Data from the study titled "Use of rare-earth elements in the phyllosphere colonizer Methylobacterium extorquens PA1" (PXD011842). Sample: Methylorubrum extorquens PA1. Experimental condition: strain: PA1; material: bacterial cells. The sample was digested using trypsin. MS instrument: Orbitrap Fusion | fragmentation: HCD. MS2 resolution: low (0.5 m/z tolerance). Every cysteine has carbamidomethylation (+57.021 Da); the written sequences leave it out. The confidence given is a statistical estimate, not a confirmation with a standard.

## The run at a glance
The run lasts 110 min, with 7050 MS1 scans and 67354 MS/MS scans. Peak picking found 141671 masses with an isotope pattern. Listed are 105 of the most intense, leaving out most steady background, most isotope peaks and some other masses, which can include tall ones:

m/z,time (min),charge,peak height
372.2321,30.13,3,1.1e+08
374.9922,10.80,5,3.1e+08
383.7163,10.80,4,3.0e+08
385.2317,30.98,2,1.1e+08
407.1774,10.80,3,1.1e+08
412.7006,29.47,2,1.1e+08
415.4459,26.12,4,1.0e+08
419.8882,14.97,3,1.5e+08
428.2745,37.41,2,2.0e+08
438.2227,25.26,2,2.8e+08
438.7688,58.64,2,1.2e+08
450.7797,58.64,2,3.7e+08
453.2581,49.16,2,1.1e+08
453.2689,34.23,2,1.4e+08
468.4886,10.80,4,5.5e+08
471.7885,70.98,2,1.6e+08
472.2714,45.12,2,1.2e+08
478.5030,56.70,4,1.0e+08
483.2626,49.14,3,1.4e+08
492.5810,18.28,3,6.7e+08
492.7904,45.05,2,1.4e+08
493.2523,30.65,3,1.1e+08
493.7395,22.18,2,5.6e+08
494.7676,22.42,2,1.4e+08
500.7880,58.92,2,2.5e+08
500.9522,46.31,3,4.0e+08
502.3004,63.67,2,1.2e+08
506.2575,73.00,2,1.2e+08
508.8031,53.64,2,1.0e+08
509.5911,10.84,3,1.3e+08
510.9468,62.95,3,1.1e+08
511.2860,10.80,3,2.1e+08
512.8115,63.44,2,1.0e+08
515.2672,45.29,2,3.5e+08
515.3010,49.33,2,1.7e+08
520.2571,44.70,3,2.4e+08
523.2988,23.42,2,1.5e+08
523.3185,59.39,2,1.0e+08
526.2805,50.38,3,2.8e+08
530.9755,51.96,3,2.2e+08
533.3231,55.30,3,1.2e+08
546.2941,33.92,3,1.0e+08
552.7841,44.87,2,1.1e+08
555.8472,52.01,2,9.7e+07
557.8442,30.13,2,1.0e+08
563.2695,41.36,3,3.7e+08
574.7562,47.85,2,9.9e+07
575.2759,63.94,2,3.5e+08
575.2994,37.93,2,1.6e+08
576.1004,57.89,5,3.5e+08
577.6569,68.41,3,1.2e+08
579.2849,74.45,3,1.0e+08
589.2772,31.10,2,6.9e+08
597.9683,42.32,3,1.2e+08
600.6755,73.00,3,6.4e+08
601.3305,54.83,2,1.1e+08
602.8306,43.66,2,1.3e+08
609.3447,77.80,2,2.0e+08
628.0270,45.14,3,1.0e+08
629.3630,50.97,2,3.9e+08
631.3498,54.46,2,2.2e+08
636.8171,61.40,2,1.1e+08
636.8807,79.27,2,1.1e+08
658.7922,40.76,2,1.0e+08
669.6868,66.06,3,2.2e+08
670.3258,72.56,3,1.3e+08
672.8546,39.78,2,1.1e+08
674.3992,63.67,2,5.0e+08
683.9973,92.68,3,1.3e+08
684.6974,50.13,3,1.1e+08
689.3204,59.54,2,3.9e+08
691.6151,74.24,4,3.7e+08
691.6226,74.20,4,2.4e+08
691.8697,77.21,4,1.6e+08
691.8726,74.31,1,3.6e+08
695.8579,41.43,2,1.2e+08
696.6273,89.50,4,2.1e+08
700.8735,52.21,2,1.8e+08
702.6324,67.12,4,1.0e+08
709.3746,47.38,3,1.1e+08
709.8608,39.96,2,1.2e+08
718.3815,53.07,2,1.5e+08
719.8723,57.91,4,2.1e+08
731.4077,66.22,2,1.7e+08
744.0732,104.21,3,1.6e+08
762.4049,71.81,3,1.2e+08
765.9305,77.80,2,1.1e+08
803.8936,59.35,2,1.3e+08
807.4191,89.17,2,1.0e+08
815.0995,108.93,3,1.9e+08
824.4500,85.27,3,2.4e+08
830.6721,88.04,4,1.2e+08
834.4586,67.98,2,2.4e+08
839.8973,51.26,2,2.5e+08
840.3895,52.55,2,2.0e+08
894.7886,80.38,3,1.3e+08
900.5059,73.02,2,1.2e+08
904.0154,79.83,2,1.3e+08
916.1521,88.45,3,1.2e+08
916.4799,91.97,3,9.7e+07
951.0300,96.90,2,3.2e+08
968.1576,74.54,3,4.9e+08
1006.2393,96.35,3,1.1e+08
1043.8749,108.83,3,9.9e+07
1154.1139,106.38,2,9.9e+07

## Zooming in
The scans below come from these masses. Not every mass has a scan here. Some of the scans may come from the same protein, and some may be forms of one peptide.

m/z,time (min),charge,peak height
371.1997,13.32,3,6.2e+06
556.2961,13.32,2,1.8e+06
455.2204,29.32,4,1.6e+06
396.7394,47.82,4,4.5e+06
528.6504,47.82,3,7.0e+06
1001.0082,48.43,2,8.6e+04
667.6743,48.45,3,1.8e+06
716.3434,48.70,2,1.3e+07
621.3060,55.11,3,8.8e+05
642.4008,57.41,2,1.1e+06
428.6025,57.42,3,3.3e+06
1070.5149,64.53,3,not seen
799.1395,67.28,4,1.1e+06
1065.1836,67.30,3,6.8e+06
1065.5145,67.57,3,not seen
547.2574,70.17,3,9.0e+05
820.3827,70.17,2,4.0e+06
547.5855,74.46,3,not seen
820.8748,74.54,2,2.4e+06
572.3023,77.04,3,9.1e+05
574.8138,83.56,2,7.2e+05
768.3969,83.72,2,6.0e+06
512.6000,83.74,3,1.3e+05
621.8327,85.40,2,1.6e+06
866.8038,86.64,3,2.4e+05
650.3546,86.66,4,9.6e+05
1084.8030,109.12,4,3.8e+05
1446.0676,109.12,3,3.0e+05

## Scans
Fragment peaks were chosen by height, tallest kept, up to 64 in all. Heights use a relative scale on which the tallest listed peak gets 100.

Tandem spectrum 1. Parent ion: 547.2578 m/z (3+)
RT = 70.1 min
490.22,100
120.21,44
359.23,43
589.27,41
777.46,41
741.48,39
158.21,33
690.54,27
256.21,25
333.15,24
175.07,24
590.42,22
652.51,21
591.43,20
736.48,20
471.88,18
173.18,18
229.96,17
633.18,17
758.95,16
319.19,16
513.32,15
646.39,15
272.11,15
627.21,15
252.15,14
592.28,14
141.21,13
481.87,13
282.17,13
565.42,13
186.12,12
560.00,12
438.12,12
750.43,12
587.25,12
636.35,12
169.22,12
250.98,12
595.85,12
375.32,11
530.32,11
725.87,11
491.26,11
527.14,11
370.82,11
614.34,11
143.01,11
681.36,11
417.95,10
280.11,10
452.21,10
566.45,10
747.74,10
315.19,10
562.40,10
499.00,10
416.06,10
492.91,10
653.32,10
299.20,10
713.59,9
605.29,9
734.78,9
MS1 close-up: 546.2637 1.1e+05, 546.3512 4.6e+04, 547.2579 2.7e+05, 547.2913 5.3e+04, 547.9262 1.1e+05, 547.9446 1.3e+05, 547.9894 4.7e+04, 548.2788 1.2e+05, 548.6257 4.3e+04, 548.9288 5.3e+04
Proposed peptide: NAFMNGDLSTVMSPR
Conf.: firm
Protein: Cobaltochelatase subunit CobS (cobS, A0A1S1NV46, Methylorubrum extorquens)
Identified fragments: 120.21: imm. F | 175.07: y(1) | 186.12: b(2) | 272.11: y(2) | 333.15: b(3) | 359.23: y(3) | 490.22: y(4) | 491.26: y(4) iso1 | 589.27: y(5) | 777.46: y(7)

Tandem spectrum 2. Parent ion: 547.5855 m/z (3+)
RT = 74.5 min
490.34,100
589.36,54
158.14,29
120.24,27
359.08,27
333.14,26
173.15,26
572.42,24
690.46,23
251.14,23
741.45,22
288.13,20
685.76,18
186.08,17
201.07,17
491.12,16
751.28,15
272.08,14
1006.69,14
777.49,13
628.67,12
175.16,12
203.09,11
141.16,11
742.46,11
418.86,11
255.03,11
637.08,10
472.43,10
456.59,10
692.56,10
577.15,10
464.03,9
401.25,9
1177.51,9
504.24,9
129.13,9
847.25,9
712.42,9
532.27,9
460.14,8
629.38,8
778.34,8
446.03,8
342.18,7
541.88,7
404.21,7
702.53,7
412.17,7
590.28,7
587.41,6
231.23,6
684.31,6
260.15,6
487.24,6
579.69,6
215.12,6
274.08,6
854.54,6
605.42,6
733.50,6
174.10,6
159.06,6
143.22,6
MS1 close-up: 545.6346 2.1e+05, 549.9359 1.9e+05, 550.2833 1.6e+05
Against scan 1, this peptide measures about 0.98 Da heavier. Shared peaks include that scan's b(2), b(3), y(1), y(2), y(3), y(4), y(5) and y(7).
Proposed peptide: NAFMN[+0.9840]GDLSTVMSPR
Conf.: good
Protein: Cobaltochelatase subunit CobS (cobS, A0A1S1NV46, Methylorubrum extorquens)
Identified fragments: 120.24: imm. F | 158.14: a(2) or y(1)-NH3 | 175.16: y(1) | 186.08: b(2) | 272.08: y(2) | 333.14: b(3) | 342.18: y(3)-NH3 | 359.08: y(3) | 464.03: b(4) | 490.34: y(4) | 541.88: p-H2O+++ | 589.36: y(5) | 590.28: y(5) iso1 | 685.76: b(13)++ | 690.46: y(6) | 751.28: b(7) | 777.49: y(7) | 778.34: y(7) iso1 | 1177.51: y(11)

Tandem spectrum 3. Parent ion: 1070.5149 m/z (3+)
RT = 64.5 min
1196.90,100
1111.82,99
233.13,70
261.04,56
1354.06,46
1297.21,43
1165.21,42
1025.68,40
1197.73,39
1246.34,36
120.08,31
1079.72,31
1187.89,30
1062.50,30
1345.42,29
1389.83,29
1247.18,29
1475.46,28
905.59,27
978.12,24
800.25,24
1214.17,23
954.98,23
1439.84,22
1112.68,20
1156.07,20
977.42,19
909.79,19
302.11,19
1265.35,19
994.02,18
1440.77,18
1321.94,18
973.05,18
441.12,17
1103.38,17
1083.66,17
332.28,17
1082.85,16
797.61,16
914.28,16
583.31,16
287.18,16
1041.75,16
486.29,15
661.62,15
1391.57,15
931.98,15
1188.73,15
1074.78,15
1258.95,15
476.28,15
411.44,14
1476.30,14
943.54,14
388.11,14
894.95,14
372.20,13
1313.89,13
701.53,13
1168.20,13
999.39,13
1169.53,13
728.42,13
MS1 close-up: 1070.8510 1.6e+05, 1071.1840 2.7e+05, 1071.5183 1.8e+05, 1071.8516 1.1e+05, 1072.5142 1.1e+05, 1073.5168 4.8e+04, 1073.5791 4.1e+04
Proposed peptide: LFATANTVGLGDTSGLYHGTQQINQGQM[+15.9949]DR
Conf.: good
Protein: Cobaltochelatase subunit CobS (cobS, A0A1S1NV46, Methylorubrum extorquens)
Identified fragments: 120.08: imm. F | 233.13: a(2) | 261.04: b(2) | 332.28: b(3) | 476.28: a(5) | 486.29: b(5)-H2O | 909.79: b(18)++ | 977.42: y(8) | 1025.68: y(18)++ | 1082.85: y(19)++ | 1111.82: y(20)++ | 1168.20: y(21)++ | 1196.90: y(22)++ | 1246.34: y(23)++ | 1354.06: y(25)++ | 1391.57: y(12) | 1439.84: y(27)++ | 1475.46: y(28)++

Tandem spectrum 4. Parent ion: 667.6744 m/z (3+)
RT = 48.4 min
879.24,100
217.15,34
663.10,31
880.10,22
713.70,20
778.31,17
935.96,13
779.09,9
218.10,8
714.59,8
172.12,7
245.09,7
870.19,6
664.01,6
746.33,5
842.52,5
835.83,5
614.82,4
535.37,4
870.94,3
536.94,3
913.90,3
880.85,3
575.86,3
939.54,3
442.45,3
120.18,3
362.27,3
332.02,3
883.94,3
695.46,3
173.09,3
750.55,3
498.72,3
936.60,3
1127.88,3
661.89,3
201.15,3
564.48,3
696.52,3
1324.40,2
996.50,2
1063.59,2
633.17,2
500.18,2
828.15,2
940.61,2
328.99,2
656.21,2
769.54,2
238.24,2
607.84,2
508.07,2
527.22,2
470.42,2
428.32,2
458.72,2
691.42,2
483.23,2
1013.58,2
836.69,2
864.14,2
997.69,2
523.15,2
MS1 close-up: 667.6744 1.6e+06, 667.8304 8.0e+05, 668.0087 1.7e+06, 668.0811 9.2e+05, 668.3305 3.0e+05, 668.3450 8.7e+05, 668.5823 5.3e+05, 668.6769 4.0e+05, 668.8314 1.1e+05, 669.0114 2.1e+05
Proposed peptide: MLSDETPASLPDRQVSVR
Conf.: firm
Protein: Cobaltochelatase subunit CobS (cobS, A0A1S1NV46, Methylorubrum extorquens)
Identified fragments: 217.15: a(2) | 245.09: b(2) | 332.02: b(3) | 535.37: y(9)++ | 663.10: y(12)++ | 713.70: y(13)++ | 778.31: y(14)++ | 842.52: y(7)-NH3 | 879.24: y(16)++ | 913.90: b(17)++ | 935.96: y(17)++ | 939.54: y(8)-NH3 | 940.61: y(8)-NH3 iso1

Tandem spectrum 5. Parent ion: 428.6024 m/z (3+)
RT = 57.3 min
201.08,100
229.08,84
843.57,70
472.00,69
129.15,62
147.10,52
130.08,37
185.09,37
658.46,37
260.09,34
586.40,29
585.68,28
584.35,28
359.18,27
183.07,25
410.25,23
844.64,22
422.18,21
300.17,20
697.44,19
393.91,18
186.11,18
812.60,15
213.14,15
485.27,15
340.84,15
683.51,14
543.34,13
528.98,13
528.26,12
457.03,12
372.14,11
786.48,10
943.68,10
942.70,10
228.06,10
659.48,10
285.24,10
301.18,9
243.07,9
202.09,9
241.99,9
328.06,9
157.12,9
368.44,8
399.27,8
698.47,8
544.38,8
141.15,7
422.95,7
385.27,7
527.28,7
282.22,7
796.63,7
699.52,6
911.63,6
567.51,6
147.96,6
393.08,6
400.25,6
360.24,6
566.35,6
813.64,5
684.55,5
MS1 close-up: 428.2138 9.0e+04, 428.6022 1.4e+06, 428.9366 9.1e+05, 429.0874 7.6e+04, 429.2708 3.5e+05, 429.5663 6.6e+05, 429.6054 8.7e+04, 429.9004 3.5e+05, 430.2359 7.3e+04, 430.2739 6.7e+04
Proposed peptide: IDLVGKDAIVLK
Conf.: firm
Protein: Cobaltochelatase subunit CobS (cobS, A0A1S1NV46, Methylorubrum extorquens)
Identified fragments: 129.15: y(1)-H2O | 147.10: y(1) | 201.08: a(2) | 229.08: b(2) | 243.07: y(2)-NH3 | 260.09: y(2) | 359.18: y(3) | 360.24: y(3) iso1 | 393.91: y(7)++ | 422.18: y(8)++ | 472.00: y(9)++ | 528.26: y(10)++ | 543.34: y(5) | 658.46: y(6) | 659.48: y(6) iso1 | 786.48: y(7) | 812.60: b(8) | 813.64: b(8) iso1 | 843.57: y(8) | 844.64: y(8) iso1 | 942.70: y(9)

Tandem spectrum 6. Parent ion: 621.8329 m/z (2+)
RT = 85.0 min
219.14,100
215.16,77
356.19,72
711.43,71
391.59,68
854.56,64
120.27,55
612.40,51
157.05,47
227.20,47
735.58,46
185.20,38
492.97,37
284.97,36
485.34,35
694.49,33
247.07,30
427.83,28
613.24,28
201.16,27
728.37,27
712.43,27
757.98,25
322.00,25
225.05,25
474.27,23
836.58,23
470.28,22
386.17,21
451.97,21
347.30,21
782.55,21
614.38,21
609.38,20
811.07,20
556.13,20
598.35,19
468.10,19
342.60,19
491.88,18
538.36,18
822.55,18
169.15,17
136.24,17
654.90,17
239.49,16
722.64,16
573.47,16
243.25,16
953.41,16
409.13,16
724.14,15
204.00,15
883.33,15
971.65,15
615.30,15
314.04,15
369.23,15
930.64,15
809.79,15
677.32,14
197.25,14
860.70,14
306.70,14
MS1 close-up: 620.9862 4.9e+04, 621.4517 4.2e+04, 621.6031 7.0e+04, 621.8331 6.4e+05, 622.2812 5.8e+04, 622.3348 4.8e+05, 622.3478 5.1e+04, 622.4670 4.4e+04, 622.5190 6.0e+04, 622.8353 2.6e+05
Proposed peptide: ELPESALNVALS
Conf.: good
Protein: Cobaltochelatase subunit CobS (cobS, A0A1S1NV46, Methylorubrum extorquens)
Identified fragments: 201.16: y(2)-H2O | 215.16: a(2) | 219.14: y(2) | 225.05: b(2)-H2O | 243.25: b(2) | 538.36: b(5)-H2O | 556.13: b(5) | 598.35: y(6)-H2O | 609.38: b(6)-H2O | 612.40: p-H2O++ | 854.56: b(8) | 953.41: b(9)

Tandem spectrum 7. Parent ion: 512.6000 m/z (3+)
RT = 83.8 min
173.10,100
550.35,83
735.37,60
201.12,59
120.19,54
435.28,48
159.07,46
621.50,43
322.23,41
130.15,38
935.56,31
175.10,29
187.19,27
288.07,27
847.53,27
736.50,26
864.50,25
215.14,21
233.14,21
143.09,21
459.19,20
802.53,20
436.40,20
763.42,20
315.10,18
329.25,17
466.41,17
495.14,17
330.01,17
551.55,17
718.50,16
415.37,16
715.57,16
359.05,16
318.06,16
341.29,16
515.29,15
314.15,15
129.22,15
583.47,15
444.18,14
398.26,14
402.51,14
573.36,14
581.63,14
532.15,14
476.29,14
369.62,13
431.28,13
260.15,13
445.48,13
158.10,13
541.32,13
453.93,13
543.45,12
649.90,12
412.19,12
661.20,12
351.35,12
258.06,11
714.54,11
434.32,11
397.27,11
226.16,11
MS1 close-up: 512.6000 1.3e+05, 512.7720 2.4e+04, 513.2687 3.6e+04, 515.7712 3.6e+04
Proposed peptide: TVITWAENADIFR
Conf.: firm
Protein: Cobaltochelatase subunit CobS (cobS, A0A1S1NV46, Methylorubrum extorquens)
Identified fragments: 120.19: imm. F | 159.07: imm. W | 173.10: a(2) | 175.10: y(1) | 201.12: b(2) | 314.15: b(3) | 322.23: y(2) | 397.27: b(4)-H2O | 415.37: b(4) | 435.28: y(3) | 550.35: y(4) | 573.36: a(5) | 621.50: y(5) | 735.37: y(6) | 736.50: y(6) iso1 | 864.50: y(7) | 935.56: y(8)

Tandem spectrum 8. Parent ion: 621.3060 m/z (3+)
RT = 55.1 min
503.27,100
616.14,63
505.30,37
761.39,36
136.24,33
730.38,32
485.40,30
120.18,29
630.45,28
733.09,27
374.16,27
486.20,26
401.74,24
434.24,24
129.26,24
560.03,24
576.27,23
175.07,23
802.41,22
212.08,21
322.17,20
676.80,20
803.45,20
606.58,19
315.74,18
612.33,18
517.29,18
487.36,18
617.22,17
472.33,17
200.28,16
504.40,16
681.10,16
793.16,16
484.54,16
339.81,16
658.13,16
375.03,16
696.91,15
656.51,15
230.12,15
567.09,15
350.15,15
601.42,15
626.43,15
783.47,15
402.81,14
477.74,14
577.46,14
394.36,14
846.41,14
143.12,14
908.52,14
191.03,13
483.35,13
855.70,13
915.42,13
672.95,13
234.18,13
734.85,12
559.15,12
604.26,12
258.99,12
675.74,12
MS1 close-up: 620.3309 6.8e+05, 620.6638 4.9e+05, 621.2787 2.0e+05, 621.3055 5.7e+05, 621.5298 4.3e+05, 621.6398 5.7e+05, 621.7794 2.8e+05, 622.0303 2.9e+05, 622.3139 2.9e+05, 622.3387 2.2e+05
Proposed peptide: MFTHIMIGSNNLEQAR
Conf.: firm
Protein: Glyoxalase (BK022_02950, A0A1S1P4H5, Methylorubrum extorquens)
Identified fragments: 120.18: imm. F | 175.07: y(1) | 315.74: b(5)++ | 374.16: y(3) | 503.27: y(4) | 504.40: y(4) iso1 | 517.29: b(4) | 612.33: b(5)-H2O | 730.38: y(6) | 761.39: b(6) | 846.41: a(7)

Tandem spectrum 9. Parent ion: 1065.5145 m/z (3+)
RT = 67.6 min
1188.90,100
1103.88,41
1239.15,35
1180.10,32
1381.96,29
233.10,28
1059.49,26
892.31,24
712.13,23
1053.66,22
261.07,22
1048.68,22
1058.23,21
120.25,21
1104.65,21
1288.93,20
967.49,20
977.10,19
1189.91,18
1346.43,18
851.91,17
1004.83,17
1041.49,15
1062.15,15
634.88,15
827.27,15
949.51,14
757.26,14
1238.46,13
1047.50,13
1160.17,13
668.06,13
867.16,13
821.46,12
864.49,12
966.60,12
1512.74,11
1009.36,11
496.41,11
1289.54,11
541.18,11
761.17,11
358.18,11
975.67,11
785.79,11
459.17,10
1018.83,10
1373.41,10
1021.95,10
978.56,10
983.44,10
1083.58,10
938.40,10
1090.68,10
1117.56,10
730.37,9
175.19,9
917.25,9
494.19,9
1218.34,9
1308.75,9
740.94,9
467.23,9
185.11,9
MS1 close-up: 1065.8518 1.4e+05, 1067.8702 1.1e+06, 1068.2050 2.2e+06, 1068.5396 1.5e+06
Proposed peptide: LFATANTVGLGDTSGLYHGTQQ[+0.9840]INQGQMDR
Conf.: tentative
Alternative assignments: LFATANTVGLGDTSGLYHGTQQIN[+0.9840]QGQMDR (speculative); LFATANTVGLGDTSGLYHGTQQINQ[+0.9840]GQMDR (speculative); LFATANTVGLGDTSGLYHGTQQINQGQ[+0.9840]MDR (speculative)
These differ only in where the modification sits.
Protein: Cobaltochelatase subunit CobS (cobS, A0A1S1NV46, Methylorubrum extorquens)
Identified fragments, assuming the first: 120.25: imm. F | 175.19: y(1) | 233.10: a(2) | 261.07: b(2) | 938.40: b(19)++ | 967.49: y(17)++ | 1090.68: y(9) | 1103.88: y(20)++ | 1117.56: b(22)++ | 1180.10: y(22)-H2O++ | 1188.90: y(22)++ | 1218.34: y(10) | 1238.46: y(23)++ | 1289.54: y(24)++ | 1346.43: y(25)++ | 1381.96: y(26)++

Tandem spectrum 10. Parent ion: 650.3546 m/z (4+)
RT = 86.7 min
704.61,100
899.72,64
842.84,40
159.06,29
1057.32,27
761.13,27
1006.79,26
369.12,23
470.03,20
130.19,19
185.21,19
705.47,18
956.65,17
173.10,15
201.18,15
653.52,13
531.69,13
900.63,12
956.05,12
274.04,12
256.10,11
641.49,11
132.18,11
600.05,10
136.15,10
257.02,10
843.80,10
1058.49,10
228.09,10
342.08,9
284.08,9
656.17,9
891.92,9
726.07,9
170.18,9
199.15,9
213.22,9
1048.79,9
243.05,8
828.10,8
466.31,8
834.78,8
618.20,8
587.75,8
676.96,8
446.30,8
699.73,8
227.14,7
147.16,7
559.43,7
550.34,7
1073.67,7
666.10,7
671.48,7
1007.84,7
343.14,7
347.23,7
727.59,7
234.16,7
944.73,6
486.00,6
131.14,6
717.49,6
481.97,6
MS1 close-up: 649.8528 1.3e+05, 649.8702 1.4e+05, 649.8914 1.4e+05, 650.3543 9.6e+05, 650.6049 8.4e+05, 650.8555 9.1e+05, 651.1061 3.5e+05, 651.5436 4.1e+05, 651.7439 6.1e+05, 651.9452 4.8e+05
Proposed peptide: WSIVTTLNYLPHDREVDIVLSK
Conf.: firm
Protein: Cobaltochelatase subunit CobS (cobS, A0A1S1NV46, Methylorubrum extorquens)
Identified fragments: 136.15: imm. Y | 147.16: y(1) | 159.06: imm. W | 234.16: y(2) | 256.10: b(2)-H2O | 274.04: b(2) | 347.23: y(3) | 369.12: b(3)-H2O | 446.30: y(4) | 470.03: y(12)+++ | 559.43: y(5) | 656.17: y(11)++ | 704.61: y(12)++ | 761.13: y(13)++ | 842.84: y(14)++ | 899.72: y(15)++ | 956.05: y(16)++ | 1006.79: y(17)++ | 1057.32: y(18)++

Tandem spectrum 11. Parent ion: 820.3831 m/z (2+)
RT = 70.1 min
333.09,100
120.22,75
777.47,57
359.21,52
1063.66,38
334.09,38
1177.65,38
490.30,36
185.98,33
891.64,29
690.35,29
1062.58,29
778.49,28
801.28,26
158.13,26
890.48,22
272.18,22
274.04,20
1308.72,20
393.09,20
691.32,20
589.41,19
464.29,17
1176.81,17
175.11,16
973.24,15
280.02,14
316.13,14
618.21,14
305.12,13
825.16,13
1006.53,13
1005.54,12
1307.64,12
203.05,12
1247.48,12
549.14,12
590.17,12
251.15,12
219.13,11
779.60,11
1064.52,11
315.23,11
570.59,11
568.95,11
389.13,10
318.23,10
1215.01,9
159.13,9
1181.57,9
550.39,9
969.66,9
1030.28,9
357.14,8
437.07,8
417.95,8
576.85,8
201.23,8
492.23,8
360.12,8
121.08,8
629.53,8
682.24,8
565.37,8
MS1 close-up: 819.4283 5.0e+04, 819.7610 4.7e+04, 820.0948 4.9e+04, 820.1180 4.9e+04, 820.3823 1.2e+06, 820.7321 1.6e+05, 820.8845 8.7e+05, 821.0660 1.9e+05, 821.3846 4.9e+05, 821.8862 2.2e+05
The same neutral mass as scan 1, at another charge and at about the same time. Shared peaks include scan 1's b(2), b(3), y(1), y(2), y(3), y(4), y(5) and y(7).
Proposed peptide: NAFMNGDLSTVMSPR
Conf.: firm
Protein: Cobaltochelatase subunit CobS (cobS, A0A1S1NV46, Methylorubrum extorquens)
Identified fragments: 120.22: imm. F | 158.13: a(2) or y(1)-NH3 | 175.11: y(1) | 185.98: b(2) | 272.18: y(2) | 305.12: a(3) | 315.23: b(3)-H2O | 316.13: b(3)-NH3 | 333.09: b(3) | 359.21: y(3) | 360.12: y(3) iso1 | 389.13: y(7)++ | 464.29: b(4) | 490.30: y(4) | 589.41: y(5) | 618.21: b(6)-NH3 | 690.35: y(6) | 777.47: y(7) | 778.49: y(7) iso1 | 890.48: y(8) | 1005.54: y(9) | 1062.58: y(10) | 1307.64: y(12)

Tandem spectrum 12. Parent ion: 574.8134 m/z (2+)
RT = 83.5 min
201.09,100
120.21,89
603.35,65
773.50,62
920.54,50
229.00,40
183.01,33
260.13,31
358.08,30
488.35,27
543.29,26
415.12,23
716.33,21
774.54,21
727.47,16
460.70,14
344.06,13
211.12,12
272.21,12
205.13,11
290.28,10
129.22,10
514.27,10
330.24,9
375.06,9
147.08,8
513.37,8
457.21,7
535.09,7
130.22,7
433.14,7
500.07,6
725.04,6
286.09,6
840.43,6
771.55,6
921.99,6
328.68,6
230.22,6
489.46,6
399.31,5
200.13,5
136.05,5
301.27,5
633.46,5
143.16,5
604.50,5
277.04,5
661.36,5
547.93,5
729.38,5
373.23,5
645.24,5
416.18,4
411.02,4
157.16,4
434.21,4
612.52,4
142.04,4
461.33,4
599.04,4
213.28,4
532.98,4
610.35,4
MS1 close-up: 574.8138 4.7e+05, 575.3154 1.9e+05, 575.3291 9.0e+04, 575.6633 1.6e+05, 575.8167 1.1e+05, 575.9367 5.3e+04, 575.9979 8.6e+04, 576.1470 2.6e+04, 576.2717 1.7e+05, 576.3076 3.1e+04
Proposed peptide: EVFGIDLDLK
Conf.: firm
Protein: Cobaltochelatase subunit CobS (cobS, A0A1S1NV46, Methylorubrum extorquens)
Identified fragments: 120.21: imm. F | 129.22: y(1)-H2O | 147.08: y(1) | 201.09: a(2) | 211.12: b(2)-H2O | 229.00: b(2) | 260.13: y(2) | 375.06: y(3) | 415.12: b(4)-H2O | 416.18: b(4)-H2O iso1 | 433.14: b(4) | 460.70: y(8)++ | 488.35: y(4) | 489.46: y(4) iso1 | 603.35: y(5) | 604.50: y(5) iso1 | 661.36: b(6) | 716.33: y(6) | 773.50: y(7) | 920.54: y(8)

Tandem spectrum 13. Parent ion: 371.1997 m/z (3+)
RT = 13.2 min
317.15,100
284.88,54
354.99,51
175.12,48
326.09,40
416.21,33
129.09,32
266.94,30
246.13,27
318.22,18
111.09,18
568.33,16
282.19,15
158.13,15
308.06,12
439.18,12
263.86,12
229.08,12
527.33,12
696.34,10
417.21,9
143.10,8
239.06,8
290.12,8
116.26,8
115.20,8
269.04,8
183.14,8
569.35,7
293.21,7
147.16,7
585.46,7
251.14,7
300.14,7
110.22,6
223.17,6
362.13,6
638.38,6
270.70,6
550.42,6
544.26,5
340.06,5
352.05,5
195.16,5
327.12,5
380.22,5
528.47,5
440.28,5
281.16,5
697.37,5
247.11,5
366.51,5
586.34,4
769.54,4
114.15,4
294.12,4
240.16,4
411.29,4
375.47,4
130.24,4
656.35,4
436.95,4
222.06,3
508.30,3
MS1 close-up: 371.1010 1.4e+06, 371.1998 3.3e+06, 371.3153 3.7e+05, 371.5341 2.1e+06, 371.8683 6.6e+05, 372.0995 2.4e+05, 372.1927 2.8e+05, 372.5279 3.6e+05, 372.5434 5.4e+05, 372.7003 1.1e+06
Proposed peptide: STHIEQVAAR
Conf.: firm
Protein: Cobaltochelatase subunit CobS (cobS, A0A1S1NV46, Methylorubrum extorquens)
Identified fragments: 158.13: y(1)-NH3 | 175.12: y(1) | 229.08: y(2)-NH3 | 246.13: y(2) | 284.88: b(5)++ | 300.14: y(3)-NH3 | 308.06: b(3)-H2O | 317.15: y(3) | 326.09: b(3) | 416.21: y(4) | 417.21: y(4) iso1 | 439.18: b(4) | 440.28: b(4) iso1 | 544.26: y(5) | 568.33: b(5) | 569.35: b(5) iso1 | 696.34: b(6) | 697.37: b(6) iso1

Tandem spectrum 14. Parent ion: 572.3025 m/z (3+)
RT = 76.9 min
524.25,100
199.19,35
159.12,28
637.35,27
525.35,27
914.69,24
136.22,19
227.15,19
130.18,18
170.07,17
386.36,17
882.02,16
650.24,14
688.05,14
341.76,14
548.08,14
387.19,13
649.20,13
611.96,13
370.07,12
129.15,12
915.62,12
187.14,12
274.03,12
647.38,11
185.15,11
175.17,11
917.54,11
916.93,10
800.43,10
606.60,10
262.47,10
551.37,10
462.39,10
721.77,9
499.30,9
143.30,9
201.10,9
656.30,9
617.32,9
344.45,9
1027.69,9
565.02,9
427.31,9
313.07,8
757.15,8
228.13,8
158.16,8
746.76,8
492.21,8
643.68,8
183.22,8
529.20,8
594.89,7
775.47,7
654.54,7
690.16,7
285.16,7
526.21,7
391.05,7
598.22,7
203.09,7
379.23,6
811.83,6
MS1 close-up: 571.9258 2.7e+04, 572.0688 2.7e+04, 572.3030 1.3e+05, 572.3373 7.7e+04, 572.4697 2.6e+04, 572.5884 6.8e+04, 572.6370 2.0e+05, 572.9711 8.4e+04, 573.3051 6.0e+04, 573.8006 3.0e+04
Proposed peptide: WSIVTTLNYLPHDR
Conf.: firm
Protein: Cobaltochelatase subunit CobS (cobS, A0A1S1NV46, Methylorubrum extorquens)
Identified fragments: 136.22: imm. Y | 158.16: y(1)-NH3 | 159.12: imm. W | 175.17: y(1) | 274.03: b(2) | 427.31: y(3) | 524.25: y(4) | 525.35: y(4) iso1 | 565.02: y(9)++ | 637.35: y(5) | 721.77: y(12)++ | 800.43: y(6) | 1027.69: y(8)

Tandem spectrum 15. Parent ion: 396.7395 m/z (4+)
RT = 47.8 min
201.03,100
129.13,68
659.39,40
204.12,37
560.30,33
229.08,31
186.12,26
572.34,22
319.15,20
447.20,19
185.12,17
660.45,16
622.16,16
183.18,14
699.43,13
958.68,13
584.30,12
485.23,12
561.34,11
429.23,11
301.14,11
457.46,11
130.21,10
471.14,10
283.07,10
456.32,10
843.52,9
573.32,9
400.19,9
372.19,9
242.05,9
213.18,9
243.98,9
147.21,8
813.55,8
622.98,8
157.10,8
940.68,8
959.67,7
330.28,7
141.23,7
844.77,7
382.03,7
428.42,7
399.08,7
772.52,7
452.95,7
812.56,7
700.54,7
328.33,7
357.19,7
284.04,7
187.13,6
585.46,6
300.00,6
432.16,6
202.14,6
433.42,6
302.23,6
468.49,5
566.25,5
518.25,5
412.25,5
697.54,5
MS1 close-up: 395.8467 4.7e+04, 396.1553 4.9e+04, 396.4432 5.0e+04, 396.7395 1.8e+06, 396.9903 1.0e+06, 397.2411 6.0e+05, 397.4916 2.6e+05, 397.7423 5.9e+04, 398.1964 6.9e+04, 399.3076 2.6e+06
Relative to scan 5, the neutral mass is about 300.14 Da heavier. Shared peaks include that scan's b(2), b(8) and y(1). Moved by the same mass, divided by the ion's charge: scan 5's y(2) to 560.30 (y(5) here), y(3) to 659.39 (y(6) here), y(5) to 843.52 (y(8) here), y(6) to 958.68 (y(9) here), y(8)++ to 572.34 (y(11)++ here).
Proposed peptide: IDLVGKDAIVLKDGK
Conf.: firm
Protein: Cobaltochelatase subunit CobS (cobS, A0A1S1NV46, Methylorubrum extorquens)
Identified fragments: 129.13: y(1)-H2O | 147.21: y(1) | 186.12: y(2)-H2O | 201.03: a(2) | 204.12: y(2) | 229.08: b(2) | 301.14: y(3)-H2O | 319.15: y(3) | 330.28: y(6)++ | 429.23: y(4)-H2O | 447.20: y(4) | 560.30: y(5) | 561.34: y(5) iso1 | 572.34: y(11)++ | 622.16: y(12)++ | 659.39: y(6) | 660.45: y(6) iso1 | 772.52: y(7) | 812.56: b(8) | 843.52: y(8) | 958.68: y(9) | 959.67: y(9) iso1

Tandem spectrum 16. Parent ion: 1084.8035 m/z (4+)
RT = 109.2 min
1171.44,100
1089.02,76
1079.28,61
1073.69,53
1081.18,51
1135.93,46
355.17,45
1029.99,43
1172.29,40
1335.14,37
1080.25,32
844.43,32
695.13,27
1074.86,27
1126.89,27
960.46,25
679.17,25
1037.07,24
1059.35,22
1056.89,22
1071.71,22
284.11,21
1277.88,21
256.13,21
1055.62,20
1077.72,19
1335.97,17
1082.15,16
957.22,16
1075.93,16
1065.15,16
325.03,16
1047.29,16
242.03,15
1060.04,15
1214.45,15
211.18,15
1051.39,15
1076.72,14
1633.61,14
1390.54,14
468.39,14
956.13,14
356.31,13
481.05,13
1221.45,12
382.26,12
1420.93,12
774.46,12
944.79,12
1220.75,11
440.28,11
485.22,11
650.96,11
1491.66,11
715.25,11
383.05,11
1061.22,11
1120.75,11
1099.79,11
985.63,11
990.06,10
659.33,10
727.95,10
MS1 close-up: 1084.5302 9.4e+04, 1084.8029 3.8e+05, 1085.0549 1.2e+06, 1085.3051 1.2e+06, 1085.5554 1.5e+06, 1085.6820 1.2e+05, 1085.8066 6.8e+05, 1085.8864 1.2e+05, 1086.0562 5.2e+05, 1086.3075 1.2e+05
Proposed peptide: QVTAFQDGILPWALQNNVALVFDEYDAGRPDVMFVIQR
Conf.: good
Protein: Cobaltochelatase subunit CobS (cobS, A0A1S1NV46, Methylorubrum extorquens)
Identified fragments: 211.18: b(2)-NH3 | 382.26: b(4)-H2O | 659.33: y(11)++ | 695.13: y(12)++ | 956.13: y(16)++ | 960.46: b(9) | 1029.99: y(17)++ | 1055.62: b(10)-H2O | 1073.69: b(10) | 1074.86: b(10) iso1 | 1079.28: y(18)++ | 1089.02: y(28)+++ | 1135.93: y(19)++ | 1171.44: y(20)++ | 1220.75: y(21)++ | 1221.45: y(32)+++ | 1277.88: y(22)++ | 1335.14: y(23)++

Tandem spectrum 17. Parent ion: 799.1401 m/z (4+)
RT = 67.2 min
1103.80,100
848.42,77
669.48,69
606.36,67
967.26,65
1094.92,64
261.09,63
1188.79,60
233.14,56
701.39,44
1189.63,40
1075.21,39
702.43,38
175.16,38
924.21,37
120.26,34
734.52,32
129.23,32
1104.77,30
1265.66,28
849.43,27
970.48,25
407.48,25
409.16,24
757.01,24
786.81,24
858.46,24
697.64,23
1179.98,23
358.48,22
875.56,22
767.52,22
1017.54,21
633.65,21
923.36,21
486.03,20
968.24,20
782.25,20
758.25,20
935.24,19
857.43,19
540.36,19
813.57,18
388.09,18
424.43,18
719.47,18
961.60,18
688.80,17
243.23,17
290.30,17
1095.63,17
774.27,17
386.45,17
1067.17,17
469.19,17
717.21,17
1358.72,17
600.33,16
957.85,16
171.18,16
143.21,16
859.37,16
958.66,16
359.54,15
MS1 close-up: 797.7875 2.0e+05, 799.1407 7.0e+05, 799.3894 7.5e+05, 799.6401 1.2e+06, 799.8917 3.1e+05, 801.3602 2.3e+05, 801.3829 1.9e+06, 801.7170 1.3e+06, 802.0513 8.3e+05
Relative to scan 3, the neutral mass is about 15.99 Da lighter. Shared peaks include scan 3's b(2). Shifted by that mass, divided by the ion's charge: scan 3's y(8) to 961.60, y(18)++ to 1017.54, y(19)++ to 1075.21, y(20)++ to 1103.80, y(22)++ to 1188.79.
Proposed peptide: LFATANTVGLGDTSGLYHGTQQINQGQMDR
Conf.: firm
Protein: Cobaltochelatase subunit CobS (cobS, A0A1S1NV46, Methylorubrum extorquens)
Identified fragments: 120.26: imm. F | 175.16: y(1) | 233.14: a(2) | 243.23: b(2)-H2O | 261.09: b(2) | 290.30: y(2) | 600.33: b(6)-H2O | 606.36: y(5) | 701.39: b(7)-H2O | 719.47: b(7) | 734.52: y(6) | 757.01: y(13)++ | 848.42: y(7) | 849.43: y(7) iso1 | 857.43: b(9)-H2O | 858.46: b(9)-NH3 | 859.37: b(9)-NH3 iso1 | 875.56: b(9) | 923.36: y(16)++ | 961.60: y(8) | 967.26: y(17)++ | 1017.54: y(18)++ | 1075.21: y(19)++ | 1103.80: y(20)++ | 1188.79: y(22)++ | 1358.72: y(12)-NH3

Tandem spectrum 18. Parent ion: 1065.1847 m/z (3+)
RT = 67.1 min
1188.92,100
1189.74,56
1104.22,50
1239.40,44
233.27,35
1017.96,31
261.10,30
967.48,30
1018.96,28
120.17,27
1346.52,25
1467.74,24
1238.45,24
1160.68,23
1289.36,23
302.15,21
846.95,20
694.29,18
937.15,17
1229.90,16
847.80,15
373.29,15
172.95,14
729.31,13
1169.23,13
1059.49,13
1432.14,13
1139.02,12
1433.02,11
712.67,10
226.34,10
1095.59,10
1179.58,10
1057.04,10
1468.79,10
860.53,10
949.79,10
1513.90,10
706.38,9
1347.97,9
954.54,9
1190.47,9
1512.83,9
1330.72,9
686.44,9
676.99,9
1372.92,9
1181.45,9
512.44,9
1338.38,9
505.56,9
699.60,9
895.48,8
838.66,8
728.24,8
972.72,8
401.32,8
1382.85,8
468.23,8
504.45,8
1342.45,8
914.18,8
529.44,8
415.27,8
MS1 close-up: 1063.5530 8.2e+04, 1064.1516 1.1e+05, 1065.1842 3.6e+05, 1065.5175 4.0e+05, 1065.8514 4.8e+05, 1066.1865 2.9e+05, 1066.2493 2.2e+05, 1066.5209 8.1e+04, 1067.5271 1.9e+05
Same neutral mass as scan 17, at another charge and at about the same time. Shared peaks include that scan's b(2), y(18)++ and y(22)++.
Proposed peptide: LFATANTVGLGDTSGLYHGTQQINQGQMDR
Conf.: good
Protein: Cobaltochelatase subunit CobS (cobS, A0A1S1NV46, Methylorubrum extorquens)
Identified fragments: 120.17: imm. F | 233.27: a(2) | 261.10: b(2) | 415.27: b(4)-H2O | 504.45: b(5) | 838.66: y(14)++ | 1017.96: y(18)++ | 1059.49: p-H2O+++ | 1160.68: b(12) | 1179.58: y(22)-H2O++ | 1188.92: y(22)++ | 1238.45: y(23)++ | 1330.72: b(14)-H2O | 1432.14: y(27)++ | 1512.83: y(13) | 1513.90: y(13) iso1

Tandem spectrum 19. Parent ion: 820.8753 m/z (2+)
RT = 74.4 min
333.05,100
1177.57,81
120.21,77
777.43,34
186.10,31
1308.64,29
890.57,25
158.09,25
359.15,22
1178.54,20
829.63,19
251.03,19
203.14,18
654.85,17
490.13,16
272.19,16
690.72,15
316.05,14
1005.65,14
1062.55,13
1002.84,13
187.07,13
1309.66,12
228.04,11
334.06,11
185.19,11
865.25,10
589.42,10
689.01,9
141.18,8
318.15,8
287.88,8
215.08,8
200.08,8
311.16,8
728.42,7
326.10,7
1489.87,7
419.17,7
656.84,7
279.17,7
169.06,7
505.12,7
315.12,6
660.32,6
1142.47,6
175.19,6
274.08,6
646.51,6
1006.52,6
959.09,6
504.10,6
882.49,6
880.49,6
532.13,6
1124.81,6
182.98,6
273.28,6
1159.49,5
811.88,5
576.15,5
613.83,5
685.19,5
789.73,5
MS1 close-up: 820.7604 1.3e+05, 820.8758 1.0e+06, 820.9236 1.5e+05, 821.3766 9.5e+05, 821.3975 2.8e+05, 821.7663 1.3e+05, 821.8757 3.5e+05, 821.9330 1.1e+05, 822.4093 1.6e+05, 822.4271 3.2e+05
Proposed peptide: no reliable match

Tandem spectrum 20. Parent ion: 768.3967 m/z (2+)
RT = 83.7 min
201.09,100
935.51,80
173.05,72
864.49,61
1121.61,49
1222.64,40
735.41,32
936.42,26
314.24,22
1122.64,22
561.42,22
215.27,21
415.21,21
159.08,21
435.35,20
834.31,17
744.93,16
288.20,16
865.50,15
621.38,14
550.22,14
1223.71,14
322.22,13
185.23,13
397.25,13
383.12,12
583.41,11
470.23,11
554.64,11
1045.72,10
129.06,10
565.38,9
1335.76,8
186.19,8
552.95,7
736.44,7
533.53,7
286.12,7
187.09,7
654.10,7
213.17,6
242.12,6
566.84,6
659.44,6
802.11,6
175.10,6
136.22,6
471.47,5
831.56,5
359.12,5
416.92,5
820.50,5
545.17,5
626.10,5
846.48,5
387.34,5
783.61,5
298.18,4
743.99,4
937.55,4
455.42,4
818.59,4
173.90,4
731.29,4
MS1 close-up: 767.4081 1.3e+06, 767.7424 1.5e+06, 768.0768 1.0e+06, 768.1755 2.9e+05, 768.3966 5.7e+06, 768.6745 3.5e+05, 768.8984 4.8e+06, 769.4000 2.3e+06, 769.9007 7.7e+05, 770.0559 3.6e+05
Same neutral mass as scan 7, at another charge and at about the same time. Shared peaks include that scan's y(1), y(2), y(3), y(4), y(5), y(6), y(7) and y(8).
Proposed peptide: TVITWAENADIFR
Conf.: firm
Protein: Cobaltochelatase subunit CobS (cobS, A0A1S1NV46, Methylorubrum extorquens)
Identified fragments: 159.08: imm. W | 173.05: a(2) | 175.10: y(1) | 201.09: b(2) | 286.12: a(3) | 314.24: b(3) | 322.22: y(2) | 387.34: a(4) | 397.25: b(4)-H2O | 415.21: b(4) | 435.35: y(3) | 550.22: y(4) | 561.42: y(9)++ | 583.41: b(5)-H2O | 621.38: y(5) | 659.44: y(11)-H2O++ | 735.41: y(6) | 736.44: y(6) iso1 | 846.48: y(7)-H2O | 864.49: y(7) | 865.50: y(7) iso1 | 935.51: y(8) | 936.42: y(8) iso1 | 1121.61: y(9) | 1122.64: y(9) iso1 | 1222.64: y(10) | 1223.71: y(10) iso1 | 1335.76: y(11)

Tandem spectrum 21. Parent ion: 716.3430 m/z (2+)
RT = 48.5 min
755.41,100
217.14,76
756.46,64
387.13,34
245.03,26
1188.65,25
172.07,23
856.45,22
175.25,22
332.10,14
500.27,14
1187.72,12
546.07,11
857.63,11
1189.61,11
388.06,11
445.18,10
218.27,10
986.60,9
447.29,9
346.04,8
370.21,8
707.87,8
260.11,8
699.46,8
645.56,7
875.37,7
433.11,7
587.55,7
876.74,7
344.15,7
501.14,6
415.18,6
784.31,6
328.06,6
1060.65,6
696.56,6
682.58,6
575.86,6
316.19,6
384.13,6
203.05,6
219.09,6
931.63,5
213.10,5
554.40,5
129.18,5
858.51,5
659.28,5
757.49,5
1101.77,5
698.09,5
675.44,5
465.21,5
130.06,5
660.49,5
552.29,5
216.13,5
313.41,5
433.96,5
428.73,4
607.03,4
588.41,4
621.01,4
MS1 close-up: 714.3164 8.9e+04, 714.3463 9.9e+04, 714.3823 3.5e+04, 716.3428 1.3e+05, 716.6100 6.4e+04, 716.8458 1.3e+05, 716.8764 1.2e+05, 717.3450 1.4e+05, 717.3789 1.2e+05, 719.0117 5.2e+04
Compared with scan 4, this peptide measures about 569.33 Da lighter. Shared peaks include scan 4's b(2) and b(3). Moved by the same mass, divided by the ion's charge: that scan's y(13)++ to 428.73 (y(8)++ here).
Proposed peptide: MLSDETPASLPDR
Conf.: firm
Protein: Cobaltochelatase subunit CobS (cobS, A0A1S1NV46, Methylorubrum extorquens)
Identified fragments: 175.25: y(1) | 217.14: a(2) | 245.03: b(2) | 332.10: b(3) | 370.21: y(3)-NH3 | 387.13: y(3) | 388.06: y(3) iso1 | 428.73: y(8)++ | 447.29: b(4) | 500.27: y(4) | 659.28: b(6)-H2O | 755.41: y(7) | 856.45: y(8) | 857.63: y(8) iso1 | 1187.72: y(11)

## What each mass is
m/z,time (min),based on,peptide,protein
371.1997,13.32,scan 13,STHIEQVAAR,cobS
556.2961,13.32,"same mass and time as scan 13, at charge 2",STHIEQVAAR,cobS
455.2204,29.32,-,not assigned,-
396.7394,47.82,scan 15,IDLVGKDAIVLKDGK,cobS
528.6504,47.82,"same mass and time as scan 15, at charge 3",IDLVGKDAIVLKDGK,cobS
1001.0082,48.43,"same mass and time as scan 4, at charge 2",MLSDETPASLPDRQVSVR,cobS
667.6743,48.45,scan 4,MLSDETPASLPDRQVSVR,cobS
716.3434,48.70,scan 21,MLSDETPASLPDR,cobS
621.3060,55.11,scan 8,MFTHIMIGSNNLEQAR,Glyoxalase (A0A1S1P4H5)
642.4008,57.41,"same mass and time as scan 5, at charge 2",IDLVGKDAIVLK,cobS
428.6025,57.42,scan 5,IDLVGKDAIVLK,cobS
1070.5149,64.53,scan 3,LFATANTVGLGDTSGLYHGTQQINQGQM[+15.9949]DR,cobS
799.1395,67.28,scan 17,LFATANTVGLGDTSGLYHGTQQINQGQMDR,cobS
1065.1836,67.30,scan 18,LFATANTVGLGDTSGLYHGTQQINQGQMDR,cobS
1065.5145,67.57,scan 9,LFATANTVGLGDTSGLYHGTQQ[+0.9840]INQGQMDR (site uncertain),cobS
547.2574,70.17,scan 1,NAFMNGDLSTVMSPR,cobS
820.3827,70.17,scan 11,NAFMNGDLSTVMSPR,cobS
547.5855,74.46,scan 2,NAFMN[+0.9840]GDLSTVMSPR,cobS
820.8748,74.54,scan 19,not assigned,-
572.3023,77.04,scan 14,WSIVTTLNYLPHDR,cobS
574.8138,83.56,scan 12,EVFGIDLDLK,cobS
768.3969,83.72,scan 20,TVITWAENADIFR,cobS
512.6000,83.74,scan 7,TVITWAENADIFR,cobS
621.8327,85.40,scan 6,ELPESALNVALS,cobS
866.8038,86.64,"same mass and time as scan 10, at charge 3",WSIVTTLNYLPHDREVDIVLSK,cobS
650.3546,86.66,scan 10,WSIVTTLNYLPHDREVDIVLSK,cobS
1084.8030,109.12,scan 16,QVTAFQDGILPWALQNNVALVFDEYDAGRPDVMFVIQR,cobS
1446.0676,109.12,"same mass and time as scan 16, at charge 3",QVTAFQDGILPWALQNNVALVFDEYDAGRPDVMFVIQR,cobS

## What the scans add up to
- Scans 1, 2, 3, 4, 5, 6, 7, 9, 10, 11, 12, 13, 14, 15, 16, 17, 18, 20 and 21: 13 peptides of Cobaltochelatase subunit CobS (cobS, A0A1S1NV46, Methylorubrum extorquens). These scans cover residues 1-28, 77-86, 103-155, 180-231, 256-283 and 316-327 of its 327 residues.